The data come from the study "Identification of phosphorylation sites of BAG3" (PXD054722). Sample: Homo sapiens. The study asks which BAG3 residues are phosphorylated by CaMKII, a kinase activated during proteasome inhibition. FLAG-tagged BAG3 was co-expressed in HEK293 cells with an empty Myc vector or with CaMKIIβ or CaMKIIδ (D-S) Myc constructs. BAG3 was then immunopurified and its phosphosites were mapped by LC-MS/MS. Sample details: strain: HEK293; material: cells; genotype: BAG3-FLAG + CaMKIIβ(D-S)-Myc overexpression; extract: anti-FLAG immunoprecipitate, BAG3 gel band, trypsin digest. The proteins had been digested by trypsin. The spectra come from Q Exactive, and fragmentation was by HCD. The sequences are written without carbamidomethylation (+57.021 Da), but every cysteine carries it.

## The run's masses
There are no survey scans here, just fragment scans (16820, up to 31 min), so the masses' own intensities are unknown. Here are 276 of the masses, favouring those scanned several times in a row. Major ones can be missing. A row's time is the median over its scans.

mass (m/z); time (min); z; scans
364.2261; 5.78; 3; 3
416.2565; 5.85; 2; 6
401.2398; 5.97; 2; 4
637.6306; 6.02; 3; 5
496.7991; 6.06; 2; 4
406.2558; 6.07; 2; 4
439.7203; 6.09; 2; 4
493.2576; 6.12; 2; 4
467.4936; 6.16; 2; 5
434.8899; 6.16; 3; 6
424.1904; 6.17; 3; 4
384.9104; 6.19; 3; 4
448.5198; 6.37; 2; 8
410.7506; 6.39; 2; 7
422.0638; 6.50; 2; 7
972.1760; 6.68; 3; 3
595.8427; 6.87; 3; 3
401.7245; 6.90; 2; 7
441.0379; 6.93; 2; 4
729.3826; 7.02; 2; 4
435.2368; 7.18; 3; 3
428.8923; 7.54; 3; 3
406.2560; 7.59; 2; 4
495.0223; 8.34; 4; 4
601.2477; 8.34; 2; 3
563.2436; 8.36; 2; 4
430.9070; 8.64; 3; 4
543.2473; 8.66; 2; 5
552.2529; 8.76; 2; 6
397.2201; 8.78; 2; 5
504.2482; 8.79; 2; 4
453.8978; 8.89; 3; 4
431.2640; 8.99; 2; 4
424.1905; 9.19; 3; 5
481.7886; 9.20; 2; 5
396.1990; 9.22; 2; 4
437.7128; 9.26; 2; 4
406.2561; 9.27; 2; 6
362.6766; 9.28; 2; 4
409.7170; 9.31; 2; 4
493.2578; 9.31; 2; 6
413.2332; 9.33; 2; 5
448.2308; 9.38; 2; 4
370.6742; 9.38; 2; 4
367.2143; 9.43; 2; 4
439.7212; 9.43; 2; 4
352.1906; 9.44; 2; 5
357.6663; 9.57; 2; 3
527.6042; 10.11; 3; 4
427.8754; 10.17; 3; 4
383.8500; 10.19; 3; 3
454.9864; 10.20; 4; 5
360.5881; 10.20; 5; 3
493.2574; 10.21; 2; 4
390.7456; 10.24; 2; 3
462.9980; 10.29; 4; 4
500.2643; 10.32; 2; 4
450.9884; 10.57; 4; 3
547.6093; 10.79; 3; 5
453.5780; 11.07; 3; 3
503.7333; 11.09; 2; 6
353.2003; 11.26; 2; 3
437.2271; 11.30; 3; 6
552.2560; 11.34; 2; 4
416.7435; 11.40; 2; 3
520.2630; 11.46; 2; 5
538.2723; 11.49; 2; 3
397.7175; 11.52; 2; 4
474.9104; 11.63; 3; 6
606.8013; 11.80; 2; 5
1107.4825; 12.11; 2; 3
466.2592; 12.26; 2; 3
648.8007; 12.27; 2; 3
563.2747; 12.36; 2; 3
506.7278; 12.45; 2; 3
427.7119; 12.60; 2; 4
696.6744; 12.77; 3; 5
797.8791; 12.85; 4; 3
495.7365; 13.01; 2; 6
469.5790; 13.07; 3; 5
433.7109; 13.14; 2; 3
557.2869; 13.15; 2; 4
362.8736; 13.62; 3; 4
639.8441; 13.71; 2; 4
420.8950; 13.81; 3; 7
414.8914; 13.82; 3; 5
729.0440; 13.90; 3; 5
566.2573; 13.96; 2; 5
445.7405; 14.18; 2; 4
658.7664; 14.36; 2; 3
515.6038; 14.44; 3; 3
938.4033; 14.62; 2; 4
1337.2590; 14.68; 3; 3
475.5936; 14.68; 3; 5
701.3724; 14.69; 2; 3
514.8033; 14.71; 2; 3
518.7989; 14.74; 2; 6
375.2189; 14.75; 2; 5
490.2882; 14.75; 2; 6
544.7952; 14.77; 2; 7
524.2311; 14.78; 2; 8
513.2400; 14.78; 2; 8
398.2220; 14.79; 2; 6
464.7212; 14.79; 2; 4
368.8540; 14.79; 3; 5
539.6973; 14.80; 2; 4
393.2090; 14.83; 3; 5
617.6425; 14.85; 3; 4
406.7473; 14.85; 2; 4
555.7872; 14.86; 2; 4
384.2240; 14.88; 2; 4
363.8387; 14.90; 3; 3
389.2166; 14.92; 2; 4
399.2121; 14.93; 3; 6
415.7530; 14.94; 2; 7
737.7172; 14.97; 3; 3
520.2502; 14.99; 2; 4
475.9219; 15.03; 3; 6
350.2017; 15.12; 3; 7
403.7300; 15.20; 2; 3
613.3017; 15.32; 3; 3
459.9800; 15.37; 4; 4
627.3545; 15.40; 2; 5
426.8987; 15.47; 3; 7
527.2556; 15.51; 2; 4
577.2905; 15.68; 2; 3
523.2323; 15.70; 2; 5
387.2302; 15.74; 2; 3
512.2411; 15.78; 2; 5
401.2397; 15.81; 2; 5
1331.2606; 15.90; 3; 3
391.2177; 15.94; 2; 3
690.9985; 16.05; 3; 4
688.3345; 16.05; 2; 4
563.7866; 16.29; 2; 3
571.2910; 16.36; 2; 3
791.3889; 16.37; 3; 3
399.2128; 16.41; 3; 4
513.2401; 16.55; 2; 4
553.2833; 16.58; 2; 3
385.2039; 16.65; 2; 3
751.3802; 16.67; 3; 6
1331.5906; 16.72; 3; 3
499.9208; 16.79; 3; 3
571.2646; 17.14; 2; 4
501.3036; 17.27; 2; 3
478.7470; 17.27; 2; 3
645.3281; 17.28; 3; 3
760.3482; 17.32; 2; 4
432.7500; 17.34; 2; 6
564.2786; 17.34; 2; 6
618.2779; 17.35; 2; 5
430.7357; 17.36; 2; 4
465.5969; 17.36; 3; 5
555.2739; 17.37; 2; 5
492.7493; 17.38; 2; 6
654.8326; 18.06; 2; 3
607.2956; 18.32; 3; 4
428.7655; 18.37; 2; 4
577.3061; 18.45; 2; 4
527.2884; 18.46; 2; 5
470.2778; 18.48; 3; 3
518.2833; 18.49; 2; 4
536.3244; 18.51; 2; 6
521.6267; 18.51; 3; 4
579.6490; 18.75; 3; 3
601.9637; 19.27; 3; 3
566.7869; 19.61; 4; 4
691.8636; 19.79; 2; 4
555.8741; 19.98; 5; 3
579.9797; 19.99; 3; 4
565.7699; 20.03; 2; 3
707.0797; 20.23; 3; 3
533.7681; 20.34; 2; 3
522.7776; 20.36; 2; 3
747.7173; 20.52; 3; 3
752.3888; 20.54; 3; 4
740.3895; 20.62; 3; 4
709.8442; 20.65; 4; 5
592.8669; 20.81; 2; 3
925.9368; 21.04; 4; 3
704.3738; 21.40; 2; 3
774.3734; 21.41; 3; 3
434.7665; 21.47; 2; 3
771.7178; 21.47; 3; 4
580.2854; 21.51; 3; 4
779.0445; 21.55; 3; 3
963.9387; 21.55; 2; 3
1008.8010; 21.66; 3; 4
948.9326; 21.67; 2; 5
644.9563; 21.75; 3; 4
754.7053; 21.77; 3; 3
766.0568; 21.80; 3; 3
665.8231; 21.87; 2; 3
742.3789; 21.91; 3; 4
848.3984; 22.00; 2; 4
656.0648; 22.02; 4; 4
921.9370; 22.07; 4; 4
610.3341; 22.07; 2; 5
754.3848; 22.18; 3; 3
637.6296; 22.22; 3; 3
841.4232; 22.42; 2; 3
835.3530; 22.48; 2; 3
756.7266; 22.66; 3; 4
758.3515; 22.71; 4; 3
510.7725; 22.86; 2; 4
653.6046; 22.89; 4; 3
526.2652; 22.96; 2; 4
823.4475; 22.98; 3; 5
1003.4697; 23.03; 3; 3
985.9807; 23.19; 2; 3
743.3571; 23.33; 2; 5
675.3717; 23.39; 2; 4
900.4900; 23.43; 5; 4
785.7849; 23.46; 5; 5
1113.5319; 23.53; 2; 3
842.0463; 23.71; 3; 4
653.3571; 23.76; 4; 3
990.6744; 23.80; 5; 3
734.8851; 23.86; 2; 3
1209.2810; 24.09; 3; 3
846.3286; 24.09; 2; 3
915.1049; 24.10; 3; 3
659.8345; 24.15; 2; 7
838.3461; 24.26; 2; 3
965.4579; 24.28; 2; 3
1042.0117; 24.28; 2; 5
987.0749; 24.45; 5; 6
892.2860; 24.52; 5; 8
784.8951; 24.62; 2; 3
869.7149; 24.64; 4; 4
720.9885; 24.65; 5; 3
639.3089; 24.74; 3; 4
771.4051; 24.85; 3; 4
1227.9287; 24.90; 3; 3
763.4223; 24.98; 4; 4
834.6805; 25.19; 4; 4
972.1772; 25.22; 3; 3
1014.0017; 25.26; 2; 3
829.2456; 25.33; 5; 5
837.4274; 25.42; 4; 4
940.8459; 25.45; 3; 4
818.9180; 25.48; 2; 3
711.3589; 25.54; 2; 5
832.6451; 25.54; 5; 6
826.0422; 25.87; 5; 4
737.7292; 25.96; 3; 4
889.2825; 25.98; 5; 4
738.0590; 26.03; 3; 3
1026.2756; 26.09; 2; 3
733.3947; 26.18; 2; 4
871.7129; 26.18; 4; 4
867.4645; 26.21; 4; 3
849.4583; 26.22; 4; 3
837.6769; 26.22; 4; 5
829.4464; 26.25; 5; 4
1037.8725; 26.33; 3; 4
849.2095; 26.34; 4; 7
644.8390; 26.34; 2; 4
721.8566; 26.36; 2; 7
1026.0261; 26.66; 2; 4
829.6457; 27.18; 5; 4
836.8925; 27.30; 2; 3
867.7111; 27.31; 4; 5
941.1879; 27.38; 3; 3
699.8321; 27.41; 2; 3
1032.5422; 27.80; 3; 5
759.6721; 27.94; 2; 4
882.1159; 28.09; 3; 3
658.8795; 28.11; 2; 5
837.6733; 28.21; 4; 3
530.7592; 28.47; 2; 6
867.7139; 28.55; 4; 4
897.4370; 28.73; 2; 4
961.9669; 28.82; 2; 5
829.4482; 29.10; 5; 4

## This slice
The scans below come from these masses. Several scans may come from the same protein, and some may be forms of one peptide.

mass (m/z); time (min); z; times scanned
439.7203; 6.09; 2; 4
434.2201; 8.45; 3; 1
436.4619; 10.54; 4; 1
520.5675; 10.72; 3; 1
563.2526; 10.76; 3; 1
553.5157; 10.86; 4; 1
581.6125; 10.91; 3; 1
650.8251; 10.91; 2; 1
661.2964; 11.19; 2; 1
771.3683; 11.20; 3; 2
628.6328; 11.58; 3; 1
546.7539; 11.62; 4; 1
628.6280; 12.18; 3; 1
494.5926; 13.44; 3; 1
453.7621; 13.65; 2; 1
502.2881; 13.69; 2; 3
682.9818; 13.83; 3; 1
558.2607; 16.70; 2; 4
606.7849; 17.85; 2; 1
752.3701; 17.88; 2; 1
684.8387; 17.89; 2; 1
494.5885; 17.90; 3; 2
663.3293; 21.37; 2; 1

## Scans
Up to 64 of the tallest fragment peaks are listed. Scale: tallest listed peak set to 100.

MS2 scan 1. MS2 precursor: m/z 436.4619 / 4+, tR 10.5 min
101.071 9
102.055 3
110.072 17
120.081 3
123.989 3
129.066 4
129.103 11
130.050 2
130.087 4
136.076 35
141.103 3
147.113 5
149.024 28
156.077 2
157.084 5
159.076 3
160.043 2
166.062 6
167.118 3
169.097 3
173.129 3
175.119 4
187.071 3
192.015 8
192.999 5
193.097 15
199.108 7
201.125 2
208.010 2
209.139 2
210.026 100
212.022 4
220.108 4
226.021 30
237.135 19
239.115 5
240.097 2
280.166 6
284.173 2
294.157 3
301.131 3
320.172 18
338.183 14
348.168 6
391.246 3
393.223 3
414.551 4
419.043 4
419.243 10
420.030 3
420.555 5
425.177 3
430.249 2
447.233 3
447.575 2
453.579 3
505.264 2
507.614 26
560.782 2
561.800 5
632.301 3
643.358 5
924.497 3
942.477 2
Marked peaks: 101.071: a1, 102.055: imm(E), 110.072: imm(H), 129.103: y1-H2O, 130.087: y1-NH3, 136.076: imm(Y), 147.113: y1, 239.115: b2-H2O, 240.097: b2-NH3, 284.173: y2, 425.177: b4-H2O, 447.233: y3, 505.264: y8++, 560.782: y9-NH3++, 643.358: y5
Best candidate: QQGEYQTHQPVYHK (fairly confident)
From: BAG family molecular chaperone regulator 3 (BAG3, O95817)

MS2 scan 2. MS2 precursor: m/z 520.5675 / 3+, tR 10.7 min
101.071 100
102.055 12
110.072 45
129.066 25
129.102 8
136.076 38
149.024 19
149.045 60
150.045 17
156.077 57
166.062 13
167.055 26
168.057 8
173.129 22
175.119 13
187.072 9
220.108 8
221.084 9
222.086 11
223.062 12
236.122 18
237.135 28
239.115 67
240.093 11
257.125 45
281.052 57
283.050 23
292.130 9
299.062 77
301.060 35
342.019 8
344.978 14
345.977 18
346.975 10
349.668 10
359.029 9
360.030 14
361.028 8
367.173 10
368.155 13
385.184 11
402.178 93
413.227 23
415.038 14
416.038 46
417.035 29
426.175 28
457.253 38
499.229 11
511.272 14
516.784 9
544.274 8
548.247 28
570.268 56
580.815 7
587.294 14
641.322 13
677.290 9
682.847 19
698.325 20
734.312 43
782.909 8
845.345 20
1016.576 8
Marked peaks: 101.071: imm(Q), 102.055: imm(E), 110.072: imm(H), 129.066: y2++, 136.076: imm(Y), 156.077: y1, 239.115: b2, 257.125: y2, 349.668: b6++, 367.173: y3-H2O, 368.155: y3-NH3, 385.184: y3, 402.178: b3, 499.229: b4, 548.247: y4, 570.268: b5, 677.290: y5, 698.325: b6, 734.312: y6, 845.345: y7-NH3
Best candidate: THYPAQQGEYQTH (confident)
From: BAG family molecular chaperone regulator 3 (BAG3, O95817)

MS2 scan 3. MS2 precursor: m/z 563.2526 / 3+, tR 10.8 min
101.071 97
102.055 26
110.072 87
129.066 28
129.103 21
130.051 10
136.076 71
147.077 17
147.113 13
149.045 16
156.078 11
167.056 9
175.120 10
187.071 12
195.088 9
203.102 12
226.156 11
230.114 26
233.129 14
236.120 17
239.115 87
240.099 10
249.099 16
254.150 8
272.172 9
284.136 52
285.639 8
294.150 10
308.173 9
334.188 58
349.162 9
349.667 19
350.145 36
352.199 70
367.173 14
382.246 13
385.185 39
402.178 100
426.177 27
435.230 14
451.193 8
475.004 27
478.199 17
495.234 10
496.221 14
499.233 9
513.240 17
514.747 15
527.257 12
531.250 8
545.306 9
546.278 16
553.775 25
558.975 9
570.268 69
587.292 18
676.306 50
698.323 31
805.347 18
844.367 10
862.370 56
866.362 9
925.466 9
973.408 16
Against scan 2, the neutral mass is about 128.06 Da heavier. Recurring here: scan 2's b2, b3, b4, b5, b6 and b6++. Shifted by that mass: scan 2's y1 to 284.136 (y2 here), y2 to 385.185 (y3 here), y3 to 513.240 (y4 here), y4 to 676.306 (y5 here), y5 to 805.347 (y6 here).
Marked peaks: 101.071: imm(Q), 102.055: imm(E), 110.072: imm(H), 129.066: y1-H2O, 130.051: y1-NH3, 136.076: imm(Y), 147.077: y1, 187.071: int. GE, 230.114: int. QT, 239.115: b2, 284.136: y2, 285.639: b5++, 349.667: b6++, 367.173: y3-H2O, 385.185: y3, 402.178: b3, 495.234: y4-H2O, 496.221: y4-NH3, 499.233: b4, 513.240: y4, 570.268: b5, 676.306: y5, 698.323: b6, 805.347: y6, 844.367: y7-H2O, 862.370: y7, 973.408: y8-NH3
Best candidate: THYPAQQGEYQTHQ (confident)
From: BAG family molecular chaperone regulator 3 (BAG3, O95817)

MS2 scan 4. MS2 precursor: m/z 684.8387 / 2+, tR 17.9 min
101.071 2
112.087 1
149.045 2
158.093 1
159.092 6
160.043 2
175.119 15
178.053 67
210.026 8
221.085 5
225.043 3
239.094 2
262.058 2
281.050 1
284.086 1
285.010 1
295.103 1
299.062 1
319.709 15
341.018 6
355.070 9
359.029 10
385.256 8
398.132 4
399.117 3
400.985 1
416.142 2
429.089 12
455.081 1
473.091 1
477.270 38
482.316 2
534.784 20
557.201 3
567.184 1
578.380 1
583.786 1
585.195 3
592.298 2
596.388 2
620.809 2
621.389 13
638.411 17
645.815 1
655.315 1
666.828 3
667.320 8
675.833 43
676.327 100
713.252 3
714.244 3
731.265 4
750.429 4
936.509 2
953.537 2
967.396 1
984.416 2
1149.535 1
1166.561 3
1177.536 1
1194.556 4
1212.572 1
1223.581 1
Marked peaks: 101.071: a1, 112.087: imm(R-NH3), 158.093: a2, 159.092: imm(W), 175.119: y1, 284.086: b3-NH3, 319.709: y5++, 385.256: y3, 398.132: b4-H2O, 399.117: b4-NH3, 416.142: b4, 477.270: y7++, 534.784: y8++, 583.786: y9-NH3++, 585.195: b5-NH3, 592.298: y9++, 620.809: y10++, 621.389: y5-NH3, 638.411: y5, 675.833: precursor-H2O++, 676.327: precursor-NH3++, 713.252: b6-H2O, 714.244: b6-NH3, 731.265: b6, 750.429: y6-NH3, 936.509: y7-NH3, 953.537: y7, 967.396: b8-NH3, 984.416: b8, 1166.561: y9-NH3, 1177.536: b10-NH3, 1194.556: b10, 1223.581: y10-NH3
Best candidate: QGDDWEPRPLR (confident)
From: BAG family molecular chaperone regulator 3 (BAG3, O95817)

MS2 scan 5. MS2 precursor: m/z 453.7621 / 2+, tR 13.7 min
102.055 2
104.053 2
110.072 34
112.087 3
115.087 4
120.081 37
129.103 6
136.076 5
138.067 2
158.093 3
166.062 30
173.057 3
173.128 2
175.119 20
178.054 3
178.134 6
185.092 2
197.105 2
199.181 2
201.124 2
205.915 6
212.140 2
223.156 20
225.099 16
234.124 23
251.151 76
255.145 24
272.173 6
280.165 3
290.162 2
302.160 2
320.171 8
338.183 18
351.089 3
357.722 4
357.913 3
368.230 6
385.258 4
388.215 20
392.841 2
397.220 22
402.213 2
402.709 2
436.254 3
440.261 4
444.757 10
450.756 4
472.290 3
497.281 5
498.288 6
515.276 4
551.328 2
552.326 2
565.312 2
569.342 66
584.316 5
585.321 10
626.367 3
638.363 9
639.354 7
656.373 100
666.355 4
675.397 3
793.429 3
Marked peaks: 110.072: imm(H), 112.087: imm(R-NH3), 158.093: y1-NH3, 175.119: y1, 185.092: int. SP, 197.105: int. HS-CO, 223.156: a2, 225.099: int. HS, 251.151: b2, 320.171: b3-H2O, 338.183: b3, 368.230: y3-NH3, 385.258: y3, 388.215: y7-H2O++, 397.220: y7++, 444.757: precursor-H2O++, 472.290: y4, 551.328: y5-H2O, 569.342: y5, 638.363: y6-H2O, 639.354: y6-NH3, 656.373: y6, 793.429: y7
Best candidate: LHSPSPIR (confident)
From: BAG family molecular chaperone regulator 3 (BAG3, O95817)

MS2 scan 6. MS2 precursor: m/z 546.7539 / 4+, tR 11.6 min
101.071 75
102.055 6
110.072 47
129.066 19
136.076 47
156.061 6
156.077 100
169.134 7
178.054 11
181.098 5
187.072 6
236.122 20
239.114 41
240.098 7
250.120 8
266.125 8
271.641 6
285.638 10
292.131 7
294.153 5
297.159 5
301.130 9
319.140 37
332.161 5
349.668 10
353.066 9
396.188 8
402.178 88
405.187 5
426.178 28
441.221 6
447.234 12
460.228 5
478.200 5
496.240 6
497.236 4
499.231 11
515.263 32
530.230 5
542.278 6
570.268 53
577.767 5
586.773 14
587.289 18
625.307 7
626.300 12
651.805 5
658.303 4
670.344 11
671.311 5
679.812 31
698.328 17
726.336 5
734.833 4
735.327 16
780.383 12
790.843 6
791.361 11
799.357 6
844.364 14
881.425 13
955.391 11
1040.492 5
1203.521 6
Compared with scan 3, this peptide measures about 496.25 Da heavier. The peaks in common include scan 3's b2, b3, b4, b5, b5++, b6 and b6++. Moved by the same mass: scan 3's y2 to 780.383 (y6 here), y3 to 881.425 (y7 here).
Marked peaks: 101.071: imm(Q), 102.055: imm(E), 110.072: imm(H), 136.076: imm(Y), 156.077: y1, 187.072: int. GE, 239.114: b2, 250.120: b4++, 266.125: int. HQ, 285.638: b5++, 292.131: int. YQ, 297.159: int. PAQ, 301.130: y2-H2O, 319.140: y2, 332.161: int. YPA, 349.668: b6++, 402.178: b3, 405.187: b7-NH3++, 441.221: y7++, 496.240: y8-H2O++, 499.231: b4, 515.263: y4, 570.268: b5, 586.773: y9++, 626.300: y5-NH3, 679.812: y11++, 698.328: b6, 734.833: y12-H2O++, 735.327: y12-NH3++, 780.383: y6, 799.357: y13-NH3++, 881.425: y7
Best candidate: THYPAQQGEYQTHQPVYH (confident)
From: BAG family molecular chaperone regulator 3 (BAG3, O95817)

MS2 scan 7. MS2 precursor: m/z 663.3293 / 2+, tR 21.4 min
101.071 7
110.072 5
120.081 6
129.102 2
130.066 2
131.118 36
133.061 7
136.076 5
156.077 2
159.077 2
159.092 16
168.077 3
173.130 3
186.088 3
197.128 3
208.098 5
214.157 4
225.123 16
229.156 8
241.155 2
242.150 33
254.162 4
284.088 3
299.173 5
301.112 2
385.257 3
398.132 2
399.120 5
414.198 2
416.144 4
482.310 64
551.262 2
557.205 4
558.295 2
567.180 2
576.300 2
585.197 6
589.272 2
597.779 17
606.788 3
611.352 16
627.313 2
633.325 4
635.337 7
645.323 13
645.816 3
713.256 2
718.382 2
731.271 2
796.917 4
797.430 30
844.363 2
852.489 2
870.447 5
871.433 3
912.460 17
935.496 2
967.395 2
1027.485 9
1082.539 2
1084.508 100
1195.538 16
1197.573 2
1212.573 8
Marked peaks: 101.071: imm(Q), 159.092: imm(W), 186.088: int. QG, 214.157: a2, 225.123: b2-NH3, 229.156: y2, 242.150: b2, 254.162: int. PR, 299.173: b3, 385.257: y3, 414.198: b4, 416.144: int. QGDD, 482.310: y4, 589.272: b10-NH3++, 597.779: b10++, 606.788: y10++, 611.352: y5, 797.430: y6, 912.460: y7, 1027.485: y8, 1084.508: y9, 1195.538: y10-NH3, 1212.573: y10
Best candidate: IQGDDWEPRPL (confident)
From: BAG family molecular chaperone regulator 3 (BAG3, O95817)

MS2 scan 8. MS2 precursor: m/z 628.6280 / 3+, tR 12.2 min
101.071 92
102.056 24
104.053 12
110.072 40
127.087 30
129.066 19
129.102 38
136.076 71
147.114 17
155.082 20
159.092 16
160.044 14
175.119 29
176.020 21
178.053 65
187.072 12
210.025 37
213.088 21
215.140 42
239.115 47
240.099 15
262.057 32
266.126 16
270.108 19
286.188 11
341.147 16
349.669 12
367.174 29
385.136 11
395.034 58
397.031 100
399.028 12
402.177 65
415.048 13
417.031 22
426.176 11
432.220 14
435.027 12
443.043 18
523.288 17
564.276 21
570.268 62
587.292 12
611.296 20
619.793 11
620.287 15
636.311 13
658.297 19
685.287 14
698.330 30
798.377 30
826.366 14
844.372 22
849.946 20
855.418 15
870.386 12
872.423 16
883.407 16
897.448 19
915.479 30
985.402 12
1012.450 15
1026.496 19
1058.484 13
Against scan 3, this peptide measures about 196.13 Da heavier. Shared peaks include that scan's b2, b3, b5, b6 and b6++. Shifted by that mass: scan 3's y5 to 872.423 (y7 here), y7 to 1058.484 (y9 here).
Marked peaks: 101.071: imm(Q), 102.056: imm(E), 110.072: imm(H), 136.076: imm(Y), 215.140: y2, 239.115: b2, 341.147: b6-NH3++, 349.669: b6++, 367.174: int. QTH, 402.177: b3, 564.276: y5-NH3, 570.268: b5, 698.330: b6, 826.366: b14-H2O++, 855.418: a8, 872.423: y7, 883.407: b8, 1012.450: b9, 1058.484: y9
Best candidate: THYPAQQGEYQTHQPV (confident)
From: BAG family molecular chaperone regulator 3 (BAG3, O95817)

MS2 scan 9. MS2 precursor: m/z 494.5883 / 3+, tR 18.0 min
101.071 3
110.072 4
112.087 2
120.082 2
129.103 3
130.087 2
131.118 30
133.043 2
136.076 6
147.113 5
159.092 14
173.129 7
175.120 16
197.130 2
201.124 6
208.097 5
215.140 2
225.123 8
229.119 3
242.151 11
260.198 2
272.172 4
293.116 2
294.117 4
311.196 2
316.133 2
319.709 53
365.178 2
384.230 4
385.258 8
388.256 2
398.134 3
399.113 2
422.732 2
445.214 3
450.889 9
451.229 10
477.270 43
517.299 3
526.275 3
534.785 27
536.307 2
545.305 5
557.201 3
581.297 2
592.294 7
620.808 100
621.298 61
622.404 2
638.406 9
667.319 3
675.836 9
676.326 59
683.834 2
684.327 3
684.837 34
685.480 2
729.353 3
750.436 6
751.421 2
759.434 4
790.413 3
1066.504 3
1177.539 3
Compared with scan 4, the neutral mass is about 113.08 Da heavier. The peaks in common include scan 4's y1, y3, y5, y5++, y7++, y8++, y9++ and y10++.
Marked peaks: 101.071: imm(Q), 112.087: imm(R-NH3), 159.092: imm(W), 175.120: y1, 225.123: b2-NH3, 242.151: b2, 311.196: y5-NH3++, 319.709: y5++, 384.230: y6++, 385.258: y3, 477.270: y7++, 526.275: y8-NH3++, 534.785: y8++, 592.294: y9++, 620.808: y10++, 638.406: y5, 675.836: y11-H2O++, 676.326: y11-NH3++, 684.837: y11++, 1177.539: b10-NH3
Best candidate: IQGDDWEPRPLR (confident)
From: BAG family molecular chaperone regulator 3 (BAG3, O95817)

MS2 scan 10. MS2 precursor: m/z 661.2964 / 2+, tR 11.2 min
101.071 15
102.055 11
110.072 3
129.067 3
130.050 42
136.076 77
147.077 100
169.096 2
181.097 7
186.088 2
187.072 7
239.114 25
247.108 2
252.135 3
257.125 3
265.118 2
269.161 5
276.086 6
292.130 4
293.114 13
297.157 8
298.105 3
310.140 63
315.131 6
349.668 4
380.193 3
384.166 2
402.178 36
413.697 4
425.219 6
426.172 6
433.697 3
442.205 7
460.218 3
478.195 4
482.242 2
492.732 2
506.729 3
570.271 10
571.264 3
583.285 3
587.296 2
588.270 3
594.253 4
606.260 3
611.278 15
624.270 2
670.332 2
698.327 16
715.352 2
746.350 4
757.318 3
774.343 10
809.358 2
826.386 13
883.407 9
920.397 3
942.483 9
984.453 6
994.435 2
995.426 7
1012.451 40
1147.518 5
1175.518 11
Compared with scan 2, this peptide measures about 238.10 Da lighter. The peaks in common include scan 2's b2, b3, b5, b6 and b6++. Shifted by that mass: that scan's y3 to 147.077 (y1 here), y4 to 310.140 (y2 here).
Marked peaks: 101.071: imm(Q), 102.055: imm(E), 110.072: imm(H), 129.067: y1-H2O, 130.050: y1-NH3, 136.076: imm(Y), 147.077: y1, 169.096: int. PA, 186.088: int. QG, 187.072: int. GE, 239.114: b2, 257.125: int. QQ, 292.130: y2-H2O, 293.114: y2-NH3, 297.157: int. PAQ, 310.140: y2, 315.131: int. QGE, 349.668: b6++, 384.166: b3-H2O, 402.178: b3, 413.697: b7++, 433.697: b8-NH3++, 442.205: b8++, 460.218: int. YPAQ, 478.195: y4-H2O, 506.729: b9++, 570.271: b5, 611.278: int. PAQQGE, 624.270: y5, 670.332: a6, 698.327: b6, 809.358: b7-NH3, 826.386: b7, 883.407: b8, 984.453: a9, 994.435: b9-H2O, 995.426: b9-NH3, 1012.451: b9, 1147.518: a10, 1175.518: b10
Best candidate: THYPAQQGEYQ (confident)
From: BAG family molecular chaperone regulator 3 (BAG3, O95817)

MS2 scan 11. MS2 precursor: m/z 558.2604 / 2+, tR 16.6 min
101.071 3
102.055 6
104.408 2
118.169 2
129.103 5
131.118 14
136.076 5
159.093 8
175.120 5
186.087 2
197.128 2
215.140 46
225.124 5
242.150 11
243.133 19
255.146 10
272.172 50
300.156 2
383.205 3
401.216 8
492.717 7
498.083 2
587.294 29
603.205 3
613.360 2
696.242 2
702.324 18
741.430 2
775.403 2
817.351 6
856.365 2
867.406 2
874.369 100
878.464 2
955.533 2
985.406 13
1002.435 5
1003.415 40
Relative to scan 7, this peptide measures about 210.14 Da lighter. The peaks in common include that scan's b2. Moved by the same mass: that scan's y3 to 175.120 (y1 here), y4 to 272.172 (y2 here), y5 to 401.216 (y3 here), y6 to 587.294 (y4 here), y7 to 702.324 (y5 here).
Marked peaks: 101.071: imm(Q), 102.055: imm(E), 159.093: imm(W), 175.120: y1, 186.087: int. QG, 225.124: b2-NH3, 242.150: b2, 255.146: y2-NH3, 272.172: y2, 383.205: y3-H2O, 401.216: y3, 492.717: y8-H2O++, 587.294: y4, 702.324: y5, 817.351: y6, 856.365: y7-H2O, 874.369: y7, 985.406: y8-NH3, 1002.435: y8
Best candidate: IQGDDWEPR (confident)
From: BAG family molecular chaperone regulator 3 (BAG3, O95817)

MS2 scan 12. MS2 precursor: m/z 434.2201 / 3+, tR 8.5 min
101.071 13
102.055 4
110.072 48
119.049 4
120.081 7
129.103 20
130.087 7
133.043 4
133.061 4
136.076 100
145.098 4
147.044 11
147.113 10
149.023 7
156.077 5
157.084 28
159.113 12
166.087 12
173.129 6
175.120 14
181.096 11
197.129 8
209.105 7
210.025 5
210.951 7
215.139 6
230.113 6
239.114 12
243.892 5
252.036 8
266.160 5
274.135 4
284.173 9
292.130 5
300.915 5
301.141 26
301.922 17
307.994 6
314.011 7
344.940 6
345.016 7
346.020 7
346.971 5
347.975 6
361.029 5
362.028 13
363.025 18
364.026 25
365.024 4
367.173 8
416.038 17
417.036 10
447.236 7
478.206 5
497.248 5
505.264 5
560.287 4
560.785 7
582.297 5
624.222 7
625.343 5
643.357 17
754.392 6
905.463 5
Compared with scan 1, this peptide measures about 442.18 Da lighter. Shared peaks include scan 1's y1, y2, y3, y5 and y8++.
Marked peaks: 101.071: imm(Q), 110.072: imm(H), 129.103: y1-H2O, 130.087: y1-NH3, 136.076: imm(Y), 147.113: y1, 266.160: y2-H2O, 284.173: y2, 292.130: b2, 367.173: int. QTH, 447.236: y3, 497.248: int. PVYH, 505.264: y8++, 560.287: y9-H2O++, 560.785: y9-NH3++, 643.357: y5, 754.392: y6-NH3
Best candidate: YQTHQPVYHK (fairly confident)
From: BAG family molecular chaperone regulator 3 (BAG3, O95817)

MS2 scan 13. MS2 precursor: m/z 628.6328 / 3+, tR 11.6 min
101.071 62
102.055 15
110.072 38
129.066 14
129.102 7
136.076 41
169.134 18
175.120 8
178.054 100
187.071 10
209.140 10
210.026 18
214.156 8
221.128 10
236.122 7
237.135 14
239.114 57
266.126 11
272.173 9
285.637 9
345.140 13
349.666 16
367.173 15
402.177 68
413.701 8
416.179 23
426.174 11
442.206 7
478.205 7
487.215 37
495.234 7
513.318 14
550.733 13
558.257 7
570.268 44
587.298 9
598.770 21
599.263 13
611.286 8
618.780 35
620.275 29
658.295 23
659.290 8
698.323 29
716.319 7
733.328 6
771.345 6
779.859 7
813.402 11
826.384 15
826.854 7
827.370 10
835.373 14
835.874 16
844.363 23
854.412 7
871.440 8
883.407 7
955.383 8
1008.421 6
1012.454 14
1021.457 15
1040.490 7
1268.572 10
The same precursor as scan 8. The peaks in common include scan 8's b2, b3, b5, b6, b6++, b8 and b9.
Marked peaks: 101.071: imm(Q), 102.055: imm(E), 110.072: imm(H), 136.076: imm(Y), 239.114: b2, 285.637: b5++, 349.666: b6++, 367.173: int. QTH, 402.177: b3, 413.701: b7++, 442.206: b8++, 495.234: int. QTHQ, 570.268: b5, 698.323: b6, 771.345: b13++, 826.384: b7, 826.854: b14-NH3++, 835.373: b14++, 835.874: b14++ iso1, 854.412: y7-H2O, 883.407: b8, 1012.454: b9, 1040.490: y9-H2O
Best candidate: THYPAQQGEYQTHQPV (fairly confident)
From: BAG family molecular chaperone regulator 3 (BAG3, O95817)

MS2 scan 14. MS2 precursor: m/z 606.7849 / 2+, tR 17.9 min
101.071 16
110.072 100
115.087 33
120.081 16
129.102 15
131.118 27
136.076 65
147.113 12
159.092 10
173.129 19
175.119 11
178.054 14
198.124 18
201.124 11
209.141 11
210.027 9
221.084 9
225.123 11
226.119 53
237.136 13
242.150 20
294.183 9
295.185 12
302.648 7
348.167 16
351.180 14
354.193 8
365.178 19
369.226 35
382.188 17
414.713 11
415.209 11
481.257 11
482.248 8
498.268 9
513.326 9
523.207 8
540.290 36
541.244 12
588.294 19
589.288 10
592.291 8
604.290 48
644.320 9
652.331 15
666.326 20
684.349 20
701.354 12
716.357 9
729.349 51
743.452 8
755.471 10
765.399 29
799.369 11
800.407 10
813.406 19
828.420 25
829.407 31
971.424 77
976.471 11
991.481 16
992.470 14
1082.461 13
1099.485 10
Compared with scan 11, the neutral mass is about 97.05 Da heavier. Shared peaks include scan 11's b2. Shifted by that mass: scan 11's y2 to 369.226 (y3 here), y3 to 498.268 (y4 here), y4 to 684.349 (y5 here), y5 to 799.369 (y6 here), y7 to 971.424 (y8 here).
Marked peaks: 101.071: imm(Q), 159.092: imm(W), 225.123: b2-NH3, 242.150: b2, 369.226: y3, 498.268: y4, 541.244: y9-H2O++, 684.349: y5, 799.369: y6, 971.424: y8, 1082.461: y9-NH3, 1099.485: y9
Best candidate: IQGDDWEPRP (confident)
From: BAG family molecular chaperone regulator 3 (BAG3, O95817)

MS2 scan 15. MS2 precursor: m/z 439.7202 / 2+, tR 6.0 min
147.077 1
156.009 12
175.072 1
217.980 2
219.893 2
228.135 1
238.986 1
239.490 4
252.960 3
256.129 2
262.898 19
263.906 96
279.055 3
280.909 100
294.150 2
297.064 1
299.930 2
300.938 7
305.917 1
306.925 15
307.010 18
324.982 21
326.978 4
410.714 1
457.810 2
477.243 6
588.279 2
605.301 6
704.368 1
Marked peaks: 147.077: a2, 175.072: b2, 256.129: b3-H2O, 294.150: y6-H2O++, 477.243: y5, 588.279: y6-NH3, 605.301: y6, 704.368: y7
Best candidate: SSVQGASSR (fairly confident)
From: BAG family molecular chaperone regulator 3 (BAG3, O95817)

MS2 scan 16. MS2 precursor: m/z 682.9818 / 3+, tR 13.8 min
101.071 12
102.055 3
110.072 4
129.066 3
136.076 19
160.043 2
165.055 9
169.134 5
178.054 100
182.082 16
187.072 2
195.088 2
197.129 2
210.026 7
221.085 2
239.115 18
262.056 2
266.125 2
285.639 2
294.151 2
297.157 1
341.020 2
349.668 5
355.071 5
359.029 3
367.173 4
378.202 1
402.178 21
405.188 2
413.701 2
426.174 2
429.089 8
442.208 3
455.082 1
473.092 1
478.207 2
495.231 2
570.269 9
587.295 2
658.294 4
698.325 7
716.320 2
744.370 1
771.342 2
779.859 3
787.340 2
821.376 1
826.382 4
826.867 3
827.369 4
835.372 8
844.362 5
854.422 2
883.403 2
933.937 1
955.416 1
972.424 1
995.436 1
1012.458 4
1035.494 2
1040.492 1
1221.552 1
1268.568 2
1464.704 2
Relative to scan 6, this peptide measures about 137.06 Da lighter. Shared peaks include that scan's b2, b3, b5, b5++, b6 and b6++. Shifted by that mass: scan 6's y2 to 182.082 (y1 here), y4 to 378.202 (y3 here), y7 to 744.370 (y6 here).
Marked peaks: 101.071: imm(Q), 102.055: imm(E), 110.072: imm(H), 136.076: imm(Y), 182.082: y1, 239.115: b2, 285.639: b5++, 297.157: int. PAQ, 349.668: b6++, 367.173: int. QTH, 378.202: y3, 402.178: b3, 405.188: b7-NH3++, 413.701: b7++, 442.208: b8++, 495.231: int. QTHQ, 570.269: b5, 698.325: b6, 744.370: y6, 771.342: b13++, 826.382: b7, 826.867: b14-NH3++, 827.369: b14-NH3++ iso1, 835.372: b14++, 854.422: y7-H2O, 883.403: b8, 995.436: b9-NH3, 1012.458: b9, 1035.494: y8, 1221.552: y10
Best candidate: THYPAQQGEYQTHQPVY (confident)
From: BAG family molecular chaperone regulator 3 (BAG3, O95817)

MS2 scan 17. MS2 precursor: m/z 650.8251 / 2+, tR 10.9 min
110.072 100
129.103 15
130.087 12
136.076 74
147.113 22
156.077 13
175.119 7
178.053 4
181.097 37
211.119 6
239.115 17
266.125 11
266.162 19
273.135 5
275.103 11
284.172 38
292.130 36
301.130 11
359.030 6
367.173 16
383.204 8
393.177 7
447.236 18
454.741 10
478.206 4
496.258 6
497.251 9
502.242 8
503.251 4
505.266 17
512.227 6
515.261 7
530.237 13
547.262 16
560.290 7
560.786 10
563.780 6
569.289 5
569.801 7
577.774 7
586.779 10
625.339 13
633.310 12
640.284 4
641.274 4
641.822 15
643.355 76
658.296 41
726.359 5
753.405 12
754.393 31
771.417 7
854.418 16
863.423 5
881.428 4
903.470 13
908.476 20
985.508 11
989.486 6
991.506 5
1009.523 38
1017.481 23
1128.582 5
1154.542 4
The same neutral mass as scan 12, in a different charge state, but 2 min later. Shared peaks include that scan's b2, y1, y2, y3, y5 and y8++.
Marked peaks: 110.072: imm(H), 129.103: y1-H2O, 130.087: y1-NH3, 136.076: imm(Y), 147.113: y1, 211.119: int. TH-CO, 239.115: int. TH, 266.125: int. HQ, 266.162: y2-H2O, 273.135: int. YH-CO, 275.103: b2-NH3, 284.172: y2, 292.130: b2, 301.130: int. YH, 367.173: int. QTH, 393.177: b3, 447.236: y3, 454.741: y7++, 496.258: y8-H2O++, 497.251: int. PVYH, 502.242: a4, 505.266: y8++, 512.227: b4-H2O, 530.237: b4, 560.290: y9-H2O++, 560.786: y9-NH3++, 569.289: y9++, 577.774: b9++, 640.284: b5-H2O, 641.274: b5-NH3, 641.822: precursor-H2O++, 643.355: y5, 658.296: b5, 754.393: y6-NH3, 771.417: y6, 854.418: b7, 908.476: y7, 989.486: a8, 991.506: y8-H2O, 1009.523: y8, 1017.481: b8, 1154.542: b9
Best candidate: YQTHQPVYHK (confident)
From: BAG family molecular chaperone regulator 3 (BAG3, O95817)

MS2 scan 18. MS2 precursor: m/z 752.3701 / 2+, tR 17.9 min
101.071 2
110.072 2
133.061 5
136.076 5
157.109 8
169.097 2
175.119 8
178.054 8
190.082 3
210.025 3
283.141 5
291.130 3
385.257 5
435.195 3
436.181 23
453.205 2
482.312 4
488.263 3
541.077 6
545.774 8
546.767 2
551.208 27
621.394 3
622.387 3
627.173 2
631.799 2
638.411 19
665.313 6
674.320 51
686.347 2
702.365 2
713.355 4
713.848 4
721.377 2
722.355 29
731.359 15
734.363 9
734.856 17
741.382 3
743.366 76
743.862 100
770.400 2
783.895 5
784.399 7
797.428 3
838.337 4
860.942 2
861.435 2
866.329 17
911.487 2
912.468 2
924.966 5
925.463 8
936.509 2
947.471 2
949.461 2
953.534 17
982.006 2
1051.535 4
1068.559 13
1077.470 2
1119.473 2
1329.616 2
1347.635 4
Relative to scan 9, the neutral mass is about 21.98 Da heavier. Shared peaks include that scan's y1, y3 and y5. Moved by the same mass, divided by the ion's charge: scan 9's y10++ to 631.799.
Marked peaks: 101.071: imm(Q), 157.109: y1-H2O, 175.119: y1, 385.257: y3, 436.181: b4, 551.208: b5, 631.799: y10++, 638.411: y5, 665.313: b11++, 743.366: precursor-H2O++, 743.862: precursor-NH3++, 838.337: a7, 866.329: b7, 936.509: y7-NH3, 953.534: y7, 1051.535: y8-NH3, 1068.559: y8, 1329.616: b11
Best candidate: IQGDDWEPRPLR + a sodium ion in place of a proton (+21.982 Da) (site open) (fairly confident)
From: BAG family molecular chaperone regulator 3 (BAG3, O95817)

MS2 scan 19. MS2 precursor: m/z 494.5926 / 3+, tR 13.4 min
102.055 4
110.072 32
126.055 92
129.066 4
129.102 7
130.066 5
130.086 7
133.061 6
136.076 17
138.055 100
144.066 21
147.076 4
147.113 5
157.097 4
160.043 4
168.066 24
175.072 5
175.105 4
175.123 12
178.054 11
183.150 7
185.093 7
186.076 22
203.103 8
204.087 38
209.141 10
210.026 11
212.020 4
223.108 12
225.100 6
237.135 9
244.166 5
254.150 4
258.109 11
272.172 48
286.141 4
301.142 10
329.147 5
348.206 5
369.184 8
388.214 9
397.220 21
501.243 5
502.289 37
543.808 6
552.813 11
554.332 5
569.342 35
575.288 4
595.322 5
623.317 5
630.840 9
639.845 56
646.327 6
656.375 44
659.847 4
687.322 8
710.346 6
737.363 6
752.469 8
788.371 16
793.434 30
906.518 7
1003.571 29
Marked peaks: 110.072: imm(H), 138.055: oxonium HexNAc fragment, 144.066: oxonium HexNAc fragment, 147.076: a2, 157.097: int. SP-CO, 168.066: oxonium HexNAc-2H2O, 175.072: b2, 185.093: int. SP, 186.076: oxonium HexNAc-H2O, 204.087: oxonium HexNAc, 225.100: int. HS, 258.109: b3-H2O, 286.141: int. STP, 348.206: int. PLH, 388.214: y7-H2O++, 397.220: y7++, 502.289: y9++, 543.808: y10-H2O++, 552.813: y10++, 569.342: y5, 595.322: a6, 623.317: b6, 639.845: Y0++, 656.375: y6, 710.346: b7, 793.434: y7, 906.518: y8, 1003.571: y9
Best candidate: SSTPLHSPSPIR with O-linked sugar of composition HexNAc1 (+203.079 Da) (unlocalised) (fairly confident)
From: BAG family molecular chaperone regulator 3 (BAG3, O95817)

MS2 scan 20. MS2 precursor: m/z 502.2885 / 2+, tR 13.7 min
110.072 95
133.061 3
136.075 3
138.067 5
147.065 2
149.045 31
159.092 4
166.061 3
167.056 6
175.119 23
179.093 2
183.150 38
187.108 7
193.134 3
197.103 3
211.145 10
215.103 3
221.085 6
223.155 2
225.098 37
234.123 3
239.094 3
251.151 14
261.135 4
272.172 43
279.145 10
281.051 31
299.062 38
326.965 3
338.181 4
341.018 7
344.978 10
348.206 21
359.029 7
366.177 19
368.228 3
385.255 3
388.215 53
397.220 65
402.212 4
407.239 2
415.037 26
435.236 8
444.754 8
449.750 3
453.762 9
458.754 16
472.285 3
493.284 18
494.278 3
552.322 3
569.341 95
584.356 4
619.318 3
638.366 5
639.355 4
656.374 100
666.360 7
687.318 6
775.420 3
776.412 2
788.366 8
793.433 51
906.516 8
Relative to scan 5, the neutral mass is about 97.05 Da heavier. Recurring here: scan 5's y1, y3, y4, y5, y6, y7 and y7++. Moved by the same mass: that scan's b2 to 348.206 (b3 here), b3 to 435.236 (b4 here).
Marked peaks: 110.072: imm(H), 175.119: y1, 183.150: a2, 193.134: b2-H2O, 197.103: int. HS-CO, 211.145: b2, 223.155: int. LH-CO, 225.098: int. HS, 251.151: int. LH, 338.181: int. LHS, 348.206: b3, 368.228: y3-NH3, 385.255: y3, 388.215: y7-H2O++, 397.220: y7++, 407.239: a4, 435.236: b4, 444.754: y8-H2O++, 453.762: y8++, 472.285: y4, 493.284: precursor-H2O++, 569.341: y5, 619.318: b6, 638.366: y6-H2O, 656.374: y6, 775.420: y7-H2O, 776.412: y7-NH3, 793.433: y7, 906.516: y8
Best candidate: PLHSPSPIR (confident)
From: BAG family molecular chaperone regulator 3 (BAG3, O95817)

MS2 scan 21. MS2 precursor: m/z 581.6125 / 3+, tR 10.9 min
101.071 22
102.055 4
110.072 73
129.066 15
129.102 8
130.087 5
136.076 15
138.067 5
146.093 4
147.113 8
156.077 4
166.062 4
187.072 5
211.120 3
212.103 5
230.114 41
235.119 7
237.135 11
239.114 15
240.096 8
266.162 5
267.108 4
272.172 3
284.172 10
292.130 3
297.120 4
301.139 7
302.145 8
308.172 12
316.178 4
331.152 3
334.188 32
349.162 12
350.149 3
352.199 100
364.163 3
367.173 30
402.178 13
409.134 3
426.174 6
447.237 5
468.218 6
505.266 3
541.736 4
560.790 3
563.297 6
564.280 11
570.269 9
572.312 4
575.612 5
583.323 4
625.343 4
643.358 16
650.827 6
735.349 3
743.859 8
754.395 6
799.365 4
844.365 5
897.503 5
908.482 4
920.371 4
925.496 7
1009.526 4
The same neutral mass as scan 1, in a different charge state and at about the same time. The peaks in common include that scan's y1, y2, y3, y5 and y8++.
Marked peaks: 101.071: a1, 102.055: imm(E), 110.072: imm(H), 129.102: y1-H2O, 130.087: y1-NH3, 136.076: imm(Y), 147.113: y1, 239.114: b2-H2O, 240.096: b2-NH3, 266.162: y2-H2O, 284.172: y2, 297.120: b3-NH3, 349.162: int. QTH-H2O, 367.173: int. QTH, 447.237: y3, 505.266: y8++, 541.736: b9-H2O++, 575.612: precursor-H2O+++, 643.358: y5, 650.827: y10++, 735.349: y12-NH3++, 743.859: y12++, 754.395: y6-NH3, 908.482: y7, 1009.526: y8
Best candidate: QQGEYQTHQPVYHK (confident)
From: BAG family molecular chaperone regulator 3 (BAG3, O95817)

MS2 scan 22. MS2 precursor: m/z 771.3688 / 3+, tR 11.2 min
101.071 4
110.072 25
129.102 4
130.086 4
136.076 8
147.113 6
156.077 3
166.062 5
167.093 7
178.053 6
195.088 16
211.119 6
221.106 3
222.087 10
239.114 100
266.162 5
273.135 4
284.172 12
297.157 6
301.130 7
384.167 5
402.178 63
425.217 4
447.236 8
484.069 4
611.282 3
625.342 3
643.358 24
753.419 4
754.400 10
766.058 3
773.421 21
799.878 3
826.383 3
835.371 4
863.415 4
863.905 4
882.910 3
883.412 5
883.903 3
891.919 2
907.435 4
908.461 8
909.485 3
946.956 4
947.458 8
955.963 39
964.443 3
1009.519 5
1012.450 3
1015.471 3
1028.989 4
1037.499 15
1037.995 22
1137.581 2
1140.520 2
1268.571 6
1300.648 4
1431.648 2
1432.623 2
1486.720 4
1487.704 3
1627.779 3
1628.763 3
Compared with scan 6, the neutral mass is about 128.10 Da heavier. The peaks in common include scan 6's b2 and b3. Moved by the same mass: scan 6's y1 to 284.172 (y2 here), y2 to 447.236 (y3 here), y4 to 643.358 (y5 here), y7 to 1009.519 (y8 here).
Marked peaks: 101.071: imm(Q), 110.072: imm(H), 129.102: y1-H2O, 130.086: y1-NH3, 136.076: imm(Y), 147.113: y1, 211.119: a2, 221.106: b2-H2O, 239.114: b2, 266.162: y2-H2O, 273.135: int. HY-CO, 284.172: y2, 297.157: int. PAQ, 301.130: int. HY, 384.167: b3-H2O, 402.178: b3, 425.217: int. PAQQ, 447.236: y3, 611.282: int. PAQQGE, 643.358: y5, 826.383: b7, 835.371: b14++, 883.412: b8, 883.903: b15++, 907.435: y15++, 946.956: y16-H2O++, 947.458: y16-NH3++, 955.963: y16++, 1009.519: y8, 1012.450: b9, 1028.989: y17-NH3++, 1037.499: y17++, 1037.995: y17++ iso1, 1137.581: y9, 1300.648: y10, 1486.720: y12
Best candidate: THYPAQQGEYQTHQPVYHK (confident)
From: BAG family molecular chaperone regulator 3 (BAG3, O95817)

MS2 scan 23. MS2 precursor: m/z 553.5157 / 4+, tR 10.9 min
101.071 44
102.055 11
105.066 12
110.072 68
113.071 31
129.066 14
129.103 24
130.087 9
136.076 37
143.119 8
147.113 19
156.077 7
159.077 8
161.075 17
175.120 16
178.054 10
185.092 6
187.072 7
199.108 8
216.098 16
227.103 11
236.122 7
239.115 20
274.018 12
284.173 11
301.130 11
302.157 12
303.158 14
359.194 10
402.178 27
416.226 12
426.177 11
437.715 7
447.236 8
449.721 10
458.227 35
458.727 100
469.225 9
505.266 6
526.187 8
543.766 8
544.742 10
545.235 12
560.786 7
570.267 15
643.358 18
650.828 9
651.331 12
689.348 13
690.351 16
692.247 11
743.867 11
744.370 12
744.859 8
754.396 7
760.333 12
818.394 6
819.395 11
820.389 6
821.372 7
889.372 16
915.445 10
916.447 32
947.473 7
Against scan 22, the neutral mass is about 101.05 Da lighter. Shared peaks include that scan's y1, y2, y3 and y5. Moved by the same mass: scan 22's b3 to 301.130 (b2 here).
Marked peaks: 101.071: imm(Q), 102.055: imm(E), 110.072: imm(H), 129.103: y1-H2O, 130.087: y1-NH3, 136.076: imm(Y), 147.113: y1, 284.173: y2, 301.130: b2, 447.236: y3, 469.225: b4, 505.266: y8++, 560.786: y9-NH3++, 643.358: y5, 650.828: y10++, 651.331: y10++ iso1, 754.396: y6-NH3
Best candidate: HYPAQQGEYQTHQPVYHK (confident)
From: BAG family molecular chaperone regulator 3 (BAG3, O95817)

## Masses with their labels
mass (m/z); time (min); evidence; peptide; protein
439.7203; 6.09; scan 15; SSVQGASSR; BAG3
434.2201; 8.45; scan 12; YQTHQPVYHK; BAG3
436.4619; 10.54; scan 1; QQGEYQTHQPVYHK; BAG3
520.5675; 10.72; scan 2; THYPAQQGEYQTH; BAG3
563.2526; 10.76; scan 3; THYPAQQGEYQTHQ; BAG3
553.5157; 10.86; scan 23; HYPAQQGEYQTHQPVYHK; BAG3
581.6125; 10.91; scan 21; QQGEYQTHQPVYHK; BAG3
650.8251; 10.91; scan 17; YQTHQPVYHK; BAG3
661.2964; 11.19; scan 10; THYPAQQGEYQ; BAG3
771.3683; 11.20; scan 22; THYPAQQGEYQTHQPVYHK; BAG3
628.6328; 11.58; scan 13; THYPAQQGEYQTHQPV; BAG3
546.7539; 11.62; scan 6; THYPAQQGEYQTHQPVYH; BAG3
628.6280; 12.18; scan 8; THYPAQQGEYQTHQPV; BAG3
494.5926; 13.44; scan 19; SSTPLHSPSPIR and O-linked sugar of composition HexNAc1 (+203.079 Da), position not fixed by the fragments; BAG3
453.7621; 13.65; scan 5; LHSPSPIR; BAG3
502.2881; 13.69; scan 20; PLHSPSPIR; BAG3
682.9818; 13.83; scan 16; THYPAQQGEYQTHQPVY; BAG3
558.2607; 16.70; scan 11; IQGDDWEPR; BAG3
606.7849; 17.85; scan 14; IQGDDWEPRP; BAG3
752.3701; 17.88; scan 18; IQGDDWEPRPLR plus a sodium ion in place of a proton (+21.982 Da), site not determined; BAG3
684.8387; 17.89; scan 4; QGDDWEPRPLR; BAG3
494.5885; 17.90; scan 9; IQGDDWEPRPLR; BAG3
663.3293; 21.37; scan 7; IQGDDWEPRPL; BAG3

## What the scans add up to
- Scans 1, 2, 3, 4, 5, 6, 7, 8, 9, 10, 11, 12, 13, 14, 15, 16, 17, 18, 19, 20, 21, 22 and 23: 19 peptides of BAG family molecular chaperone regulator 3 (BAG3, O95817). These scans cover residues 231-261, 268-276 and 283-294 of its 575 residues.